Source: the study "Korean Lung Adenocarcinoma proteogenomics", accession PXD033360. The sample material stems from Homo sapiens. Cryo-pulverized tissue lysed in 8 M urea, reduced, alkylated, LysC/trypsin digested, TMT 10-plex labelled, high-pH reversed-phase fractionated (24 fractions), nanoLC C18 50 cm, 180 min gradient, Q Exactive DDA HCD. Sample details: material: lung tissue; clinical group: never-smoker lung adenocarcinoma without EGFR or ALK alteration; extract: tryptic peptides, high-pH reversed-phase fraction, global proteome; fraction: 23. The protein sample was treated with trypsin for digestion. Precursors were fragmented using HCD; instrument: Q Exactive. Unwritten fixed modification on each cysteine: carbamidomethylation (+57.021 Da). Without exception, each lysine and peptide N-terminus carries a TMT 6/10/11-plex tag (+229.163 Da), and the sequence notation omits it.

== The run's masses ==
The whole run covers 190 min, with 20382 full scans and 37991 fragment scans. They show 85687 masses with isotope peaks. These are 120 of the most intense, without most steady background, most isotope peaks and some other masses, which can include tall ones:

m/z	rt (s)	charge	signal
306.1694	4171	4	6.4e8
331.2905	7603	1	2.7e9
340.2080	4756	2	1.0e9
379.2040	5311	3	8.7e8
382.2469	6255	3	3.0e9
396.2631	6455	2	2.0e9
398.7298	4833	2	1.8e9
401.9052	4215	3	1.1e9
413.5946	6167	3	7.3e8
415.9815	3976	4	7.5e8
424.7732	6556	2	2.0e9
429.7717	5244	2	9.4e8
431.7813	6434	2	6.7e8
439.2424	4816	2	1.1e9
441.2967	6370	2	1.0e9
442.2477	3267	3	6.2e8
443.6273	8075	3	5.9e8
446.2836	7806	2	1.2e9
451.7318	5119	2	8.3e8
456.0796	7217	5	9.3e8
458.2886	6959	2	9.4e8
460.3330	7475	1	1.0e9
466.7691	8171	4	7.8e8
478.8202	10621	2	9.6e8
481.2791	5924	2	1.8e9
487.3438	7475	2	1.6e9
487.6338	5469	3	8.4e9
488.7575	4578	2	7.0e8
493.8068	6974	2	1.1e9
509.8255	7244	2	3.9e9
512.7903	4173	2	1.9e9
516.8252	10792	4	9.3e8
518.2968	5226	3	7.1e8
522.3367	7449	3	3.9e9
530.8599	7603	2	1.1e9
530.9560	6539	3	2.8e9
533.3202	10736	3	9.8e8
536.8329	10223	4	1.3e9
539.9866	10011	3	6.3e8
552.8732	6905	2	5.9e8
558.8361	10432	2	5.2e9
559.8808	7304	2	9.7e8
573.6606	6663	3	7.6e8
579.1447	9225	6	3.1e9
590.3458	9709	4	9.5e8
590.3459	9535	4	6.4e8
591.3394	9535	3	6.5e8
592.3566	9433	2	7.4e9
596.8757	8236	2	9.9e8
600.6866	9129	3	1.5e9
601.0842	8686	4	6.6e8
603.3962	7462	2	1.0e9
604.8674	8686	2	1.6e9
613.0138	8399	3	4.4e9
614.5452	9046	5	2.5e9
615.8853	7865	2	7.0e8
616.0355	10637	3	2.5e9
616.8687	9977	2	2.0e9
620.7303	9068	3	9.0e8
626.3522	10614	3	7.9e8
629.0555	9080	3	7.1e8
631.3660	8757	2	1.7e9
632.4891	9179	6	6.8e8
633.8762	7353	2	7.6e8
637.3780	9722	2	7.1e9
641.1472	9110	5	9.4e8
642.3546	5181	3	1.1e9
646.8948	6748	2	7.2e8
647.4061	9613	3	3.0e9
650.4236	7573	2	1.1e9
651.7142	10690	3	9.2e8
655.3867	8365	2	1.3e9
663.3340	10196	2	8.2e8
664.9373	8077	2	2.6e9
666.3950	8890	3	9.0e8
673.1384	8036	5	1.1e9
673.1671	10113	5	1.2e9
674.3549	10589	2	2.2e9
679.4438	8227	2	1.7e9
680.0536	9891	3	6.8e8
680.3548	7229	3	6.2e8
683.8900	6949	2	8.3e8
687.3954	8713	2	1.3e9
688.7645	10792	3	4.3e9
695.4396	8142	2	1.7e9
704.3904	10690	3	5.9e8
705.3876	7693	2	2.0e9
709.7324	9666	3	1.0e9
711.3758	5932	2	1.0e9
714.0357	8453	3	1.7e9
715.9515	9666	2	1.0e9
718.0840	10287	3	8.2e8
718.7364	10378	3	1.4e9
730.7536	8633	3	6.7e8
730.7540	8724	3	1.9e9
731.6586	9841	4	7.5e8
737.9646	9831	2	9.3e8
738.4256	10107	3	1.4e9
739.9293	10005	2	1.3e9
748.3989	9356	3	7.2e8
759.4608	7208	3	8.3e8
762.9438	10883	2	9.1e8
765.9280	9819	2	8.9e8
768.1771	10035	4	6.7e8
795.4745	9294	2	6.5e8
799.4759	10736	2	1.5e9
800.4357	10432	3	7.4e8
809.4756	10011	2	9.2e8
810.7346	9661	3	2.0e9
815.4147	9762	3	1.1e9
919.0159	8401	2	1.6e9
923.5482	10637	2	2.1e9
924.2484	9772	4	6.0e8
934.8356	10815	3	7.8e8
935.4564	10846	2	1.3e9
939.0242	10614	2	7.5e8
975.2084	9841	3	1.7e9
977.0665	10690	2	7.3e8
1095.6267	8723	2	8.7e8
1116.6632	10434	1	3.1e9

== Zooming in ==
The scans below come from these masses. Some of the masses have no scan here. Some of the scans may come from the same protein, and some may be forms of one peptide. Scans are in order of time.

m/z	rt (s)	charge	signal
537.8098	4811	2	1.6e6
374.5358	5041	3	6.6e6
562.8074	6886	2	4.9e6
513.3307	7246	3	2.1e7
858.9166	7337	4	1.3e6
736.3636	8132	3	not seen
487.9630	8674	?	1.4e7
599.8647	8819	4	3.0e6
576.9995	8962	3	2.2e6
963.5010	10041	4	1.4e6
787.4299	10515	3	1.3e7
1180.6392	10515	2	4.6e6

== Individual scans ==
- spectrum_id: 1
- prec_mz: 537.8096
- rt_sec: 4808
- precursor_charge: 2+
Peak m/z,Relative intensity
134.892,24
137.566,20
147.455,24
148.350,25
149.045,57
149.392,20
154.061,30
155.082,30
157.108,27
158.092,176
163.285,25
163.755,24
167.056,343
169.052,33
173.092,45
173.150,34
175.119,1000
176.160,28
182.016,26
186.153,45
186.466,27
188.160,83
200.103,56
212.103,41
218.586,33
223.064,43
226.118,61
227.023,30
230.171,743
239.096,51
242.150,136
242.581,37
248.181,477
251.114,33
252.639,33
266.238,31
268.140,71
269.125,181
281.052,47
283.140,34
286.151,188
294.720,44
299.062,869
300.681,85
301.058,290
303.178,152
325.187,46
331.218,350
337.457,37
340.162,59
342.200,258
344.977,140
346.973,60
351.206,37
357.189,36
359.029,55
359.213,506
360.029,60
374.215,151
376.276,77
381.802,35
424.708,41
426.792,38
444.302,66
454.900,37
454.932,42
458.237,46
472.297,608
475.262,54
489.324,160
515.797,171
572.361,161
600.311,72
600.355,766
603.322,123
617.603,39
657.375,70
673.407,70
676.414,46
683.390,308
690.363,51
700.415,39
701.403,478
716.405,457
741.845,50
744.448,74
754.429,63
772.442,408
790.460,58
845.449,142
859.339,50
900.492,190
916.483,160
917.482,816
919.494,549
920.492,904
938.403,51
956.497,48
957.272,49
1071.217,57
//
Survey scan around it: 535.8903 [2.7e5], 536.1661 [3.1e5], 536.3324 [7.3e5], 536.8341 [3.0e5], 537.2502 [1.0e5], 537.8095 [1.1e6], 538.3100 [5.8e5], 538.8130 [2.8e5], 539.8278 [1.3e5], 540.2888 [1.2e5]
Proposed sequence: ELQTAQR, probability 99%
From: Integrator complex subunit 1 (INTS1, Q8N201)
Identified fragments: int(TA-H2O) 155.08 | y1-H2O 157.11 | y1-NH3 158.09 | int(TA) 173.09 | y1 175.12 | int(AQ) 200.10 | tag ion 230.17 | int(LQ) 242.15 | y2-NH3 286.15 | y2 303.18 | a1 331.22 | y3-NH3 357.19 | b1 359.21 | y3 374.22 | a2 444.30 | y4-NH3 458.24 | b2 472.30 | y4 475.26 | a3 572.36 | b3 600.36 | y5 603.32 | a4 673.41 | b4-H2O 683.39 | b4 701.40 | y6 716.41 | a5 744.45 | b5-H2O 754.43 | b5 772.44 | b6 900.49

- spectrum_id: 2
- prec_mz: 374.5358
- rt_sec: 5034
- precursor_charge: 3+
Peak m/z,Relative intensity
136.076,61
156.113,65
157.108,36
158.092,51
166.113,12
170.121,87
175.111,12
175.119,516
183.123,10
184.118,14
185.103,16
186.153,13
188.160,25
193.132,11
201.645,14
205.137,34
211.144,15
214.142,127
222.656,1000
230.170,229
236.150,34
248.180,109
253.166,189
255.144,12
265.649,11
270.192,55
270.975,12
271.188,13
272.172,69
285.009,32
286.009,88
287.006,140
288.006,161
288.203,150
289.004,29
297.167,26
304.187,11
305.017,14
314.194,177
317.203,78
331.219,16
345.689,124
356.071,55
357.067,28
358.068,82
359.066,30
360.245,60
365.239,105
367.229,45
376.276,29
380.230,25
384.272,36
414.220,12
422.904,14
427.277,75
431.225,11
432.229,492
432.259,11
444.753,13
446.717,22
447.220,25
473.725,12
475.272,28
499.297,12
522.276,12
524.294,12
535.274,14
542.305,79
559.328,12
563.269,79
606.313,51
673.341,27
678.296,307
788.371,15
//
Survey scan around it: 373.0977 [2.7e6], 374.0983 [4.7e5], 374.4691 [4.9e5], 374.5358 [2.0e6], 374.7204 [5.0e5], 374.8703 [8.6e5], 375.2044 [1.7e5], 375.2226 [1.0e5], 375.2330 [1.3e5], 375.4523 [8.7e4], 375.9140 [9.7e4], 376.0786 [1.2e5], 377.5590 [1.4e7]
Proposed sequence: SDMDLRR, probability 99%
From: Alpha-centractin (ACTR1A, P61163) (or a close relative)
Identified fragments: y1-H2O 157.11 | y1-NH3 158.09 | y2++ 166.11 | y1 175.12 | y3-NH3++ 214.14 | y3++ 222.66 | tag ion 230.17 | int(LR) 270.19 | y2-NH3 314.19 | b1 317.20 | y2 331.22 | y5++ 345.69 | b2-H2O 414.22 | y3-NH3 427.28 | b2 432.23 | a3 535.27 | y4-NH3 542.31 | y4 559.33 | b3 563.27 | y5-NH3 673.34 | b4 678.30 | y6-NH3 788.37

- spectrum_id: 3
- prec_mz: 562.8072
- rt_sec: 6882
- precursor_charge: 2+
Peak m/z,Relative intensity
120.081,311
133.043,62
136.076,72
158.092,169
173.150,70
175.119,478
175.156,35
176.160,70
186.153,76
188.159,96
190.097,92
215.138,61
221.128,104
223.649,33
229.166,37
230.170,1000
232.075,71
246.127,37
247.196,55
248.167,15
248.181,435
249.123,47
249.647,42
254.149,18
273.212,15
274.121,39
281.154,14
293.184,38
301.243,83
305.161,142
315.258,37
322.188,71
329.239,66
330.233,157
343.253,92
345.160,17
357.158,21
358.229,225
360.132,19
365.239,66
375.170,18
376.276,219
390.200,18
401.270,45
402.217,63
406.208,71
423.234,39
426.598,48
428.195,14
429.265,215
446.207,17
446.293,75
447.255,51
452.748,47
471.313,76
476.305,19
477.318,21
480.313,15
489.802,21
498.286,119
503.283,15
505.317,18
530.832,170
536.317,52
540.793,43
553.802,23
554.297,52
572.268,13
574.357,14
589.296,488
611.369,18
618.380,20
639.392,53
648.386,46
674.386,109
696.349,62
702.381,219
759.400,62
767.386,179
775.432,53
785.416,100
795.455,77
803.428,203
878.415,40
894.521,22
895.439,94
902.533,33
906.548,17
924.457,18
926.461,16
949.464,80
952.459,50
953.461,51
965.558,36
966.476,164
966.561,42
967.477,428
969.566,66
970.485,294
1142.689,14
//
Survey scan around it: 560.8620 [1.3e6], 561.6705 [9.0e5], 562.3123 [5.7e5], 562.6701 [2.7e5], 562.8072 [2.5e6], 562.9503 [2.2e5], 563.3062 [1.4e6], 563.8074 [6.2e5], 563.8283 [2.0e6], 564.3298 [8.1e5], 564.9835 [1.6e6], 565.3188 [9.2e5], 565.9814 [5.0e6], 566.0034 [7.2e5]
Proposed sequence: QACLTFR, probability 99%
From: 2-aminoethanethiol dioxygenase (ADO, Q96SZ5)
Identified fragments: imm F 120.08 | imm C(cam) 133.04 | y1-NH3 158.09 | y1 175.12 | tag ion 230.17 | y2-NH3 305.16 | y2 322.19 | a1 330.23 | int(ACL) 345.16 | int(CLT-H2O) 357.16 | b1 358.23 | int(CLT) 375.17 | a2 401.27 | y3-NH3 406.21 | y3 423.23 | b2 429.27 | int(ACLT) 446.21 | y4 536.32 | p-H2O++ 553.80 | p-NH3++ 554.30 | b3-NH3 572.27 | b3 589.30 | a4 674.39 | y5 696.35 | b4 702.38 | y6 767.39 | a5 775.43 | b5-H2O 785.42 | b5 803.43

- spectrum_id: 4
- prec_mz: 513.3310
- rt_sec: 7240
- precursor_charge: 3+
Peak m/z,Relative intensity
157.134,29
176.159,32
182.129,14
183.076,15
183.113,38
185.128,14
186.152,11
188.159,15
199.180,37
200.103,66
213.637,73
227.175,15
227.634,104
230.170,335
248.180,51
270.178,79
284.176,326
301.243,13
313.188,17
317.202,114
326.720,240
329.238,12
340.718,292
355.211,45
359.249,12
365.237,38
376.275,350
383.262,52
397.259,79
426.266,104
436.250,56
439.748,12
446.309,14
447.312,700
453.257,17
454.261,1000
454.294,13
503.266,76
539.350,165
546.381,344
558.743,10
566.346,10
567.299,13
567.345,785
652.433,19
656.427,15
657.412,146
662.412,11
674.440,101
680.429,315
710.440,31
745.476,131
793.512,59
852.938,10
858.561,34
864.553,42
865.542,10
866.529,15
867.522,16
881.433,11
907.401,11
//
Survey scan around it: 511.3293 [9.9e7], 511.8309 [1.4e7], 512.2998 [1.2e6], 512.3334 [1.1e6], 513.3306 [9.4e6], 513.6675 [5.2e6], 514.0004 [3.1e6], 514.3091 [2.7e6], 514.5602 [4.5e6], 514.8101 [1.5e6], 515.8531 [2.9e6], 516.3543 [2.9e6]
Proposed sequence: SHLIIAQVAK, probability 99%
From: Biotinidase (BTD, P43251)
Identified fragments: int(IA-CO) 157.13 | int(IA) 185.13 | int(LI-CO) 199.18 | int(AQ) 200.10 | int(LI) 227.18 | b2++ 227.63 | tag ion 230.17 | b3++ 284.18 | int(IAQ) 313.19 | b1 317.20 | b4++ 340.72 | y1-NH3 359.25 | y1 376.28 | b5++ 397.26 | a2 426.27 | b2-H2O 436.25 | y2 447.31 | b2 454.26 | a3 539.35 | y3 546.38 | b3 567.35 | a4 652.43 | y4-H2O 656.43 | y4-NH3 657.41 | b4-H2O 662.41 | y4 674.44 | b4 680.43 | y5 745.48 | b5 793.51 | y6 858.56 | b6 864.55

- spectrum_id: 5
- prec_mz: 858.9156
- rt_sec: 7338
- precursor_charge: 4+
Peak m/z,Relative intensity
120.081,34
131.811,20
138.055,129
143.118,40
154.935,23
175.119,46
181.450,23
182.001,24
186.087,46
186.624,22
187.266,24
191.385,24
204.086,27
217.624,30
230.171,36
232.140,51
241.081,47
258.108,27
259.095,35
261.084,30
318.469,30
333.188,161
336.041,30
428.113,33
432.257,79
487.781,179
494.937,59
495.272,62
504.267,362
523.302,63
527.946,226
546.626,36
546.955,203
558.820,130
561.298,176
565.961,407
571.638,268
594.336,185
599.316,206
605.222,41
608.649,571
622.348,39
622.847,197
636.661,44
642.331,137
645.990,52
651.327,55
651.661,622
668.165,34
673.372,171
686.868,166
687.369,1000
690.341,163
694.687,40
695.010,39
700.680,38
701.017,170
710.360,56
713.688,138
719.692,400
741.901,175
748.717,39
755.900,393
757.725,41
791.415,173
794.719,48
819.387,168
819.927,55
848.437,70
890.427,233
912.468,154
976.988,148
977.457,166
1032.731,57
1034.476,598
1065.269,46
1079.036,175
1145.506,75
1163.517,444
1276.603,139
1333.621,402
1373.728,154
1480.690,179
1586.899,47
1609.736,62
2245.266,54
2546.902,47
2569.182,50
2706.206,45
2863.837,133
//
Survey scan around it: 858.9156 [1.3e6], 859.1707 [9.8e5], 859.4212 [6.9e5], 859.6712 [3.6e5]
Proposed sequence: EKEEAAAGEHAGGQEFGLEGSAEEEVTGR, probability 99%
From: Apolipoprotein B receptor (APOBR, Q0VD83)
Identified fragments: imm F 120.08 | y1 175.12 | int(GQ) 186.09 | tag ion 230.17 | y2 232.14 | int(EE-H2O) 241.08 | int(QE) 258.11 | int(EE) 259.10 | y3 333.19 | y4 432.26 | b4++ 487.78 | b10+++ 504.27 | b5++ 523.30 | b11+++ 527.95 | b12+++ 546.96 | b6++ 558.82 | y5 561.30 | b13+++ 565.96 | b7++ 594.34 | b14+++ 608.65 | b8++ 622.85 | b15+++ 651.66 | b9++ 687.37 | y6 690.34 | b16+++ 700.68 | b17+++ 719.69 | b10++ 755.90 | b11++ 791.42 | y7 819.39 | b12++ 819.93 | b13++ 848.44 | y8 890.43 | b14++ 912.47 | b15++ 976.99 | y9 977.46 | y10 1034.48 | b17++ 1079.04 | y11-H2O 1145.51 | y11 1163.52 | y12 1276.60 | y13 1333.62 | b9 1373.73 | y14 1480.69 | y15 1609.74

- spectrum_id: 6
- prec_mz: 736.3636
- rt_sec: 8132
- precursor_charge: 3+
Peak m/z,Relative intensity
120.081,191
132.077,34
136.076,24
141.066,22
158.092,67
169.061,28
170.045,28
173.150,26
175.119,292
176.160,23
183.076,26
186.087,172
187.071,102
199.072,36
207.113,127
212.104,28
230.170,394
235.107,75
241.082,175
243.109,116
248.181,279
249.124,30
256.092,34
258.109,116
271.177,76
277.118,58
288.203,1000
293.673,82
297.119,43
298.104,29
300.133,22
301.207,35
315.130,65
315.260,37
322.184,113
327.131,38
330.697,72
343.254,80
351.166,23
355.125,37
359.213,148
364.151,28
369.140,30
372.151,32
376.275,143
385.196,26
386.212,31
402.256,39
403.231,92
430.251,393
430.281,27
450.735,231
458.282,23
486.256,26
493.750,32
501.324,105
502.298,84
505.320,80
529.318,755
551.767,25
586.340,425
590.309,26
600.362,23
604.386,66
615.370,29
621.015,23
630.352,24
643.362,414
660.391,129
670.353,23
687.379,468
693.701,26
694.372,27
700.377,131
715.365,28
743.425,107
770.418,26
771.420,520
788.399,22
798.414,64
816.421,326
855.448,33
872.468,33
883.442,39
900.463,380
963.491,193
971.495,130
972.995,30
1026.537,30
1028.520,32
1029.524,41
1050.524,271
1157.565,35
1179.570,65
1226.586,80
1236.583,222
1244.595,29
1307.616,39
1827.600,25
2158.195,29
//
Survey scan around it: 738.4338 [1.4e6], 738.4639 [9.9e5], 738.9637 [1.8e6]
Proposed sequence: EAVGGQEAGESFEGQVDLR, probability 99%
From: Apolipoprotein B receptor (APOBR, Q0VD83)
Identified fragments: imm F 120.08 | y1-NH3 158.09 | int(GE-H2O) 169.06 | y1 175.12 | int(GQ) 186.09 | int(GE) 187.07 | int(SF-CO) 207.11 | tag ion 230.17 | int(SF) 235.11 | int(GGQ) 243.11 | int(FE-CO) 249.12 | int(QE) 258.11 | y2-NH3 271.18 | int(FE) 277.12 | y2 288.20 | int(GQE-H2O) 297.12 | int(GQE) 315.13 | b1 359.21 | int(ESF) 364.15 | int(GGQE) 372.15 | a2 402.26 | y3 403.23 | b2 430.25 | a3 501.32 | y4 502.30 | b3 529.32 | b4 586.34 | a5 615.37 | y5 630.35 | b5 643.36 | y6-NH3 670.35 | y6 687.38 | a6 743.43 | b6 771.42 | y7-H2O 798.41 | y7 816.42 | a7 872.47 | b7-NH3 883.44 | b7 900.46 | y8 963.49 | b8 971.50 | b9 1028.52 | b9 13C 1029.52 | y9 1050.52 | b10 1157.57 | y10 1179.57 | b11-H2O 1226.59 | y11 1236.58 | b11 1244.60 | y12 1307.62

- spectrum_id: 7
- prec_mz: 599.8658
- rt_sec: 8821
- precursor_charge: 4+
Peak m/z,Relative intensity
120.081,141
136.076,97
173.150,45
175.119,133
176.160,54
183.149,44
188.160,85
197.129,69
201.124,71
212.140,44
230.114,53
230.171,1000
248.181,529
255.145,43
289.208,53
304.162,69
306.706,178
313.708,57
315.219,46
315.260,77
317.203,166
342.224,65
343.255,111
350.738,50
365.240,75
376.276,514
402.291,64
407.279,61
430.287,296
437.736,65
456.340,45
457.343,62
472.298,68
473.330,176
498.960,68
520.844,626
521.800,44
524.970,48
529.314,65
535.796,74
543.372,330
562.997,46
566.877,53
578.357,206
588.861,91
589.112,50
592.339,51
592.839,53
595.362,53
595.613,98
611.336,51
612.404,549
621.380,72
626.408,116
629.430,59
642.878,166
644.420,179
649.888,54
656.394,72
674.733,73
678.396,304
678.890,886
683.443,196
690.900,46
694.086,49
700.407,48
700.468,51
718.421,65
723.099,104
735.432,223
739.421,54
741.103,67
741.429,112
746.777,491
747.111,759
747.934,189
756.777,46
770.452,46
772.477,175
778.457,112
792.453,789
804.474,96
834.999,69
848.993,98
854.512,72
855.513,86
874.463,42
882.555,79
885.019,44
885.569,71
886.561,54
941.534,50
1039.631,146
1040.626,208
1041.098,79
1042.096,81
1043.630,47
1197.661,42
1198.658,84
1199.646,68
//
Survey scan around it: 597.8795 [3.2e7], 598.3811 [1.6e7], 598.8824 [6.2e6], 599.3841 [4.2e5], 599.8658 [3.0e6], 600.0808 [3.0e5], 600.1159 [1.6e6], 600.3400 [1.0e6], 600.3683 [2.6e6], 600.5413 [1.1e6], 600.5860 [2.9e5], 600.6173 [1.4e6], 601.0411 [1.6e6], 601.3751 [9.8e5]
Proposed sequence: SLLTQLRAEDLNIAPRK, probability 99%
From: 2-aminoethanethiol dioxygenase (ADO, Q96SZ5)
Identified fragments: int(TQ) 230.11 | tag ion 230.17 | a1 289.21 | y3-NH3++ 306.71 | y3++ 315.22 | b1 317.20 | y4-NH3++ 342.22 | y4++ 350.74 | y1 376.28 | a2 402.29 | y5++ 407.28 | b2 430.29 | y7++ 520.84 | b3 543.37 | y8++ 578.36 | p-H2O++++ 595.36 | p-NH3++++ 595.61 | y3-NH3 612.40 | b9++ 621.38 | b4-H2O 626.41 | y3 629.43 | y9++ 642.88 | b4 644.42 | y15+++ 656.39 | y10++ 678.40 | b10++ 678.89 | y4-NH3 683.44 | y16+++ 694.09 | y4 700.47 | b11++ 735.43 | y11-NH3++ 747.93 | b5 772.48 | b12++ 792.45 | y12-NH3++ 804.47 | b13++ 848.99 | b6 885.57 | y16++ 1040.63

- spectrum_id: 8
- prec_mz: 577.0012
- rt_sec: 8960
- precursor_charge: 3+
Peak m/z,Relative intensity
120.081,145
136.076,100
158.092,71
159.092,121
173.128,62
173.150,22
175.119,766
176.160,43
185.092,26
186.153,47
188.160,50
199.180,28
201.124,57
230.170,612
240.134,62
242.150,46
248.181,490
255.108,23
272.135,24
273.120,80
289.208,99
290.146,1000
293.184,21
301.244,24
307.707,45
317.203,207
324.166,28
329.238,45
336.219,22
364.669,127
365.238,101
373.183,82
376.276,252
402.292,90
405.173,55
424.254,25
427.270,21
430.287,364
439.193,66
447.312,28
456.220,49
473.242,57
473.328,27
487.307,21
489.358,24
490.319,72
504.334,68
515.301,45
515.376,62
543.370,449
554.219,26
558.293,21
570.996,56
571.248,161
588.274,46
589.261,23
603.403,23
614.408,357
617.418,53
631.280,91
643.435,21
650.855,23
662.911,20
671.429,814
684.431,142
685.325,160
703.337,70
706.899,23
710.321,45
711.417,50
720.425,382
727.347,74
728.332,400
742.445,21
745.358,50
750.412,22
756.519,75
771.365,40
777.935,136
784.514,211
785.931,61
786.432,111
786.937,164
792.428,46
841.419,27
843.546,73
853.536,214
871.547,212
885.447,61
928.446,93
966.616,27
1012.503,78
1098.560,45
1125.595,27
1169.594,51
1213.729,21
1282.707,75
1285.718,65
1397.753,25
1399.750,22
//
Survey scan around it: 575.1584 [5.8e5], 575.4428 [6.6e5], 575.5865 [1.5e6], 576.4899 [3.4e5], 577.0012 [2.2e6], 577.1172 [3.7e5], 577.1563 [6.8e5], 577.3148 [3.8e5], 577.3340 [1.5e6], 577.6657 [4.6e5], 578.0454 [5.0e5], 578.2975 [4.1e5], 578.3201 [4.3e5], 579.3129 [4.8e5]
Proposed sequence: SLLAGLSLPSRDDR, probability 90%
From: Integrator complex subunit 1 (INTS1, Q8N201)
Identified fragments: y1-NH3 158.09 | int(LS-CO) 173.13 | y1 175.12 | int(PS) 185.09 | int(LS) 201.12 | tag ion 230.17 | int(LAG) 242.15 | y2-H2O 272.14 | y2-NH3 273.12 | a1 289.21 | y2 290.15 | b1 317.20 | y6-NH3++ 364.67 | y6++ 373.18 | a2 402.29 | y3 405.17 | b2 430.29 | int(PSRD) 456.22 | y8++ 473.24 | a3 515.38 | b3 543.37 | y10++ 558.29 | p-H2O+++ 571.00 | int(PSRDD) 571.25 | b4 614.41 | y5-NH3 631.28 | a5 643.44 | b11++ 662.91 | b5 671.43 | y13++ 706.90 | b12-H2O++ 711.42 | b12++ 720.43 | y6-H2O 727.35 | y6-NH3 728.33 | y6 745.36 | a6 756.52 | b13++ 777.94 | b6 784.51 | y7-NH3 841.42 | a7 843.55 | b7-H2O 853.54 | b7 871.55 | y8-NH3 928.45 | b8-H2O 966.62 | y10-NH3 1098.56 | y11-NH3 1169.59

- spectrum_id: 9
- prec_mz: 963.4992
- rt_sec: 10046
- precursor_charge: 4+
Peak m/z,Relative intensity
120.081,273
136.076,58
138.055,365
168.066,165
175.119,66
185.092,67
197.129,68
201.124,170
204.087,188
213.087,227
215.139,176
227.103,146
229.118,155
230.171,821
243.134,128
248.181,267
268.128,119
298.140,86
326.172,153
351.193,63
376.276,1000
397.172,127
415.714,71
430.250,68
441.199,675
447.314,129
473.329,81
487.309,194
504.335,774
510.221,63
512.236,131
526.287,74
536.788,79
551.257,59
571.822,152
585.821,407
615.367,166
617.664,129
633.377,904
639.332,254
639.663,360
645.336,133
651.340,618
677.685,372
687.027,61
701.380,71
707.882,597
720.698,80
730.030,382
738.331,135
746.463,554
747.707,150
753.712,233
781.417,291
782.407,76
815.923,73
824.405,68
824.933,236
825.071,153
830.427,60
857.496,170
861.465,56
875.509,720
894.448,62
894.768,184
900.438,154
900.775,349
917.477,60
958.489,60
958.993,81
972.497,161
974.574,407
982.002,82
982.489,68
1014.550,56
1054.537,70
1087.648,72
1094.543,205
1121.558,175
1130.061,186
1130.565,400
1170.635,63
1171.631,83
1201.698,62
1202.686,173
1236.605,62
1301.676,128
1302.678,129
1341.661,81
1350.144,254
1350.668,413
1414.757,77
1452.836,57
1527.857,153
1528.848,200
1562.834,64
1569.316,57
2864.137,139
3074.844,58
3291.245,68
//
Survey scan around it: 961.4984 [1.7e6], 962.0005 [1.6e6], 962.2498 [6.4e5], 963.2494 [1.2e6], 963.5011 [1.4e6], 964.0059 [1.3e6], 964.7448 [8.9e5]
Proposed sequence: AERDELAGVMIFSTM[Oxidation]EPEAPDLDLVEIEQK with an M+1 precursor, probability 80%; AERDELAGVMIFSTMEP[Oxidation]EAPDLDLVEIEQK with an M+1 precursor, probability 15%
From: Sorting nexin-9 (SNX9, Q9Y5X1)
Identified fragments (best match): imm F 120.08 | int(PD-CO) 185.09 | int(DL-CO) 201.12 | int(PD) 213.09 | int(EL-CO) 215.14 | int(EP) 227.10 | int(DL) 229.12 | tag ion 230.17 | int(EL) 243.13 | int(PEA) 298.14 | int(PDL) 326.17 | b4++ 351.19 | y1 376.28 | b5++ 415.71 | b2 430.25 | int(PDLD) 441.20 | y2-NH3 487.31 | y2 504.34 | int(PEAPD) 510.22 | b9++ 585.82 | y3-H2O 615.37 | y3 633.38 | b10++ 651.34 | b4 701.38 | b11++ 707.88 | y4 746.46 | b12++ 781.42 | b13-H2O++ 815.92 | b13++ 824.93 | b5 830.43 | y5-H2O 857.50 | y5 875.51 | p-NH3++++ 958.99 | y6 974.57 | b7 1014.55 | b8-NH3 1054.54 | y7 1087.65 | b9 1170.64 | b9 13C 1171.63 | y8 1202.69 | b10 1301.68 | b10 13C 1302.68 | b11 1414.76 | y11 1527.86 | y11 13C 1528.85

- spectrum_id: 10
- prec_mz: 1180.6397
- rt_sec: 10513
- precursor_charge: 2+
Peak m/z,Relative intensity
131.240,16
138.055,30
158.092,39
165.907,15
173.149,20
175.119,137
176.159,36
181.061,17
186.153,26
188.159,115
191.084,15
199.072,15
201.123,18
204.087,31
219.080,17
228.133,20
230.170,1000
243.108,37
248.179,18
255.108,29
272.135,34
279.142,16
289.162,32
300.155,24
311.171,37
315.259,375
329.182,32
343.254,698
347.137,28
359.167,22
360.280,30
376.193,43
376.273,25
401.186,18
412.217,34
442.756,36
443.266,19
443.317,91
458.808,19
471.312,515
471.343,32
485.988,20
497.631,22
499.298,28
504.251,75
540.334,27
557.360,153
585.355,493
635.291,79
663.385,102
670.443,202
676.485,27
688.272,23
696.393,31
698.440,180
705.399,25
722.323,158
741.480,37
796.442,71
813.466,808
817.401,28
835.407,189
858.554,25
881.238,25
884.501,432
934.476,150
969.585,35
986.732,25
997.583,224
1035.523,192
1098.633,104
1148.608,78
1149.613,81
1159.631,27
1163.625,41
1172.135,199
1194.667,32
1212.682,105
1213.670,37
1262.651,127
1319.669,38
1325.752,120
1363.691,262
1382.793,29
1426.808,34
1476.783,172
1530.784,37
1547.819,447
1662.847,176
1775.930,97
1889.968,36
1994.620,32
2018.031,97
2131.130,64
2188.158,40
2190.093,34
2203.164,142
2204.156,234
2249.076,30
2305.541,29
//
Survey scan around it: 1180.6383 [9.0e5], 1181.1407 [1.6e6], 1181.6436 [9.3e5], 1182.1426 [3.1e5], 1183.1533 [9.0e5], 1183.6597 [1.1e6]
Proposed sequence: LQNLDALTNLTVLSMQSNR, probability 99%
From: Protein phosphatase 1 regulatory subunit 7 (PPP1R7, Q15435)
Identified fragments: y1-NH3 158.09 | y1 175.12 | int(SM-CO) 191.08 | int(TV) 201.12 | int(SM) 219.08 | int(NL) 228.13 | tag ion 230.17 | int(QN) 243.11 | y2-NH3 272.14 | y2 289.16 | int(LDA) 300.16 | int(LTN-H2O) 311.17 | a1 315.26 | int(LTN) 329.18 | b1 343.25 | int(SMQ) 347.14 | y3-NH3 359.17 | y3 376.19 | a2 443.32 | b2 471.31 | y4 504.25 | a3 557.36 | b3 585.36 | y5 635.29 | a4 670.44 | b4 698.44 | y6 722.32 | b5-NH3 796.44 | b5 813.47 | y7-H2O 817.40 | y7 835.41 | b6 884.50 | y8 934.48 | a7 969.59 | b7 997.58 | y9 1035.52 | b8 1098.63 | y10 1148.61 | y10 13C 1149.61 | p-NH3++ 1172.14 | b9-H2O 1194.67 | b9 1212.68 | y11 1262.65 | b10 1325.75 | y12 1363.69 | b11 1426.81 | y13 1476.78 | y14-NH3 1530.78 | y14 1547.82 | y15 1662.85 | y16 1775.93 | y17 1889.97 | y18 2018.03

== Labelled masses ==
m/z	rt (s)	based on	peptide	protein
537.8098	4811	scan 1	ELQTAQR	INTS1
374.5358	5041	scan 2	SDMDLRR	ACTR1A (or a close relative)
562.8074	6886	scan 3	QACLTFR	ADO
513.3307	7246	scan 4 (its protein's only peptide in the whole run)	SHLIIAQVAK	BTD (rests on one peptide)
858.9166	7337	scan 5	EKEEAAAGEHAGGQEFGLEGSAEEEVTGR	APOBR
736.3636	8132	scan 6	EAVGGQEAGESFEGQVDLR	APOBR
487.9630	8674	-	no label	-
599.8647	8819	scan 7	SLLTQLRAEDLNIAPRK	ADO
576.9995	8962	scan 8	SLLAGLSLPSRDDR	INTS1
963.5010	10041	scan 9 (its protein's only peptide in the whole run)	AERDELAGVMIFSTM[Oxidation]EPEAPDLDLVEIEQK with an M+1 precursor (site uncertain)	SNX9 (rests on one peptide)
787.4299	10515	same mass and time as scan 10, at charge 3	LQNLDALTNLTVLSMQSNR	PPP1R7
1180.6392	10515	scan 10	LQNLDALTNLTVLSMQSNR	PPP1R7

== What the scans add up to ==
- Scans 1 and 8: 2 peptides of Integrator complex subunit 1 (INTS1, Q8N201). These scans cover residues 795-801 and 2000-2013 of its 2190 residues.
- Scans 3 and 7: 2 peptides of 2-aminoethanethiol dioxygenase (ADO, Q96SZ5). These scans cover residues 16-22 and 56-72 of its 270 residues.
- Scans 5 and 6: 2 peptides of Apolipoprotein B receptor (APOBR, Q0VD83). These scans cover residues 448-466 and 794-822 of its 1097 residues.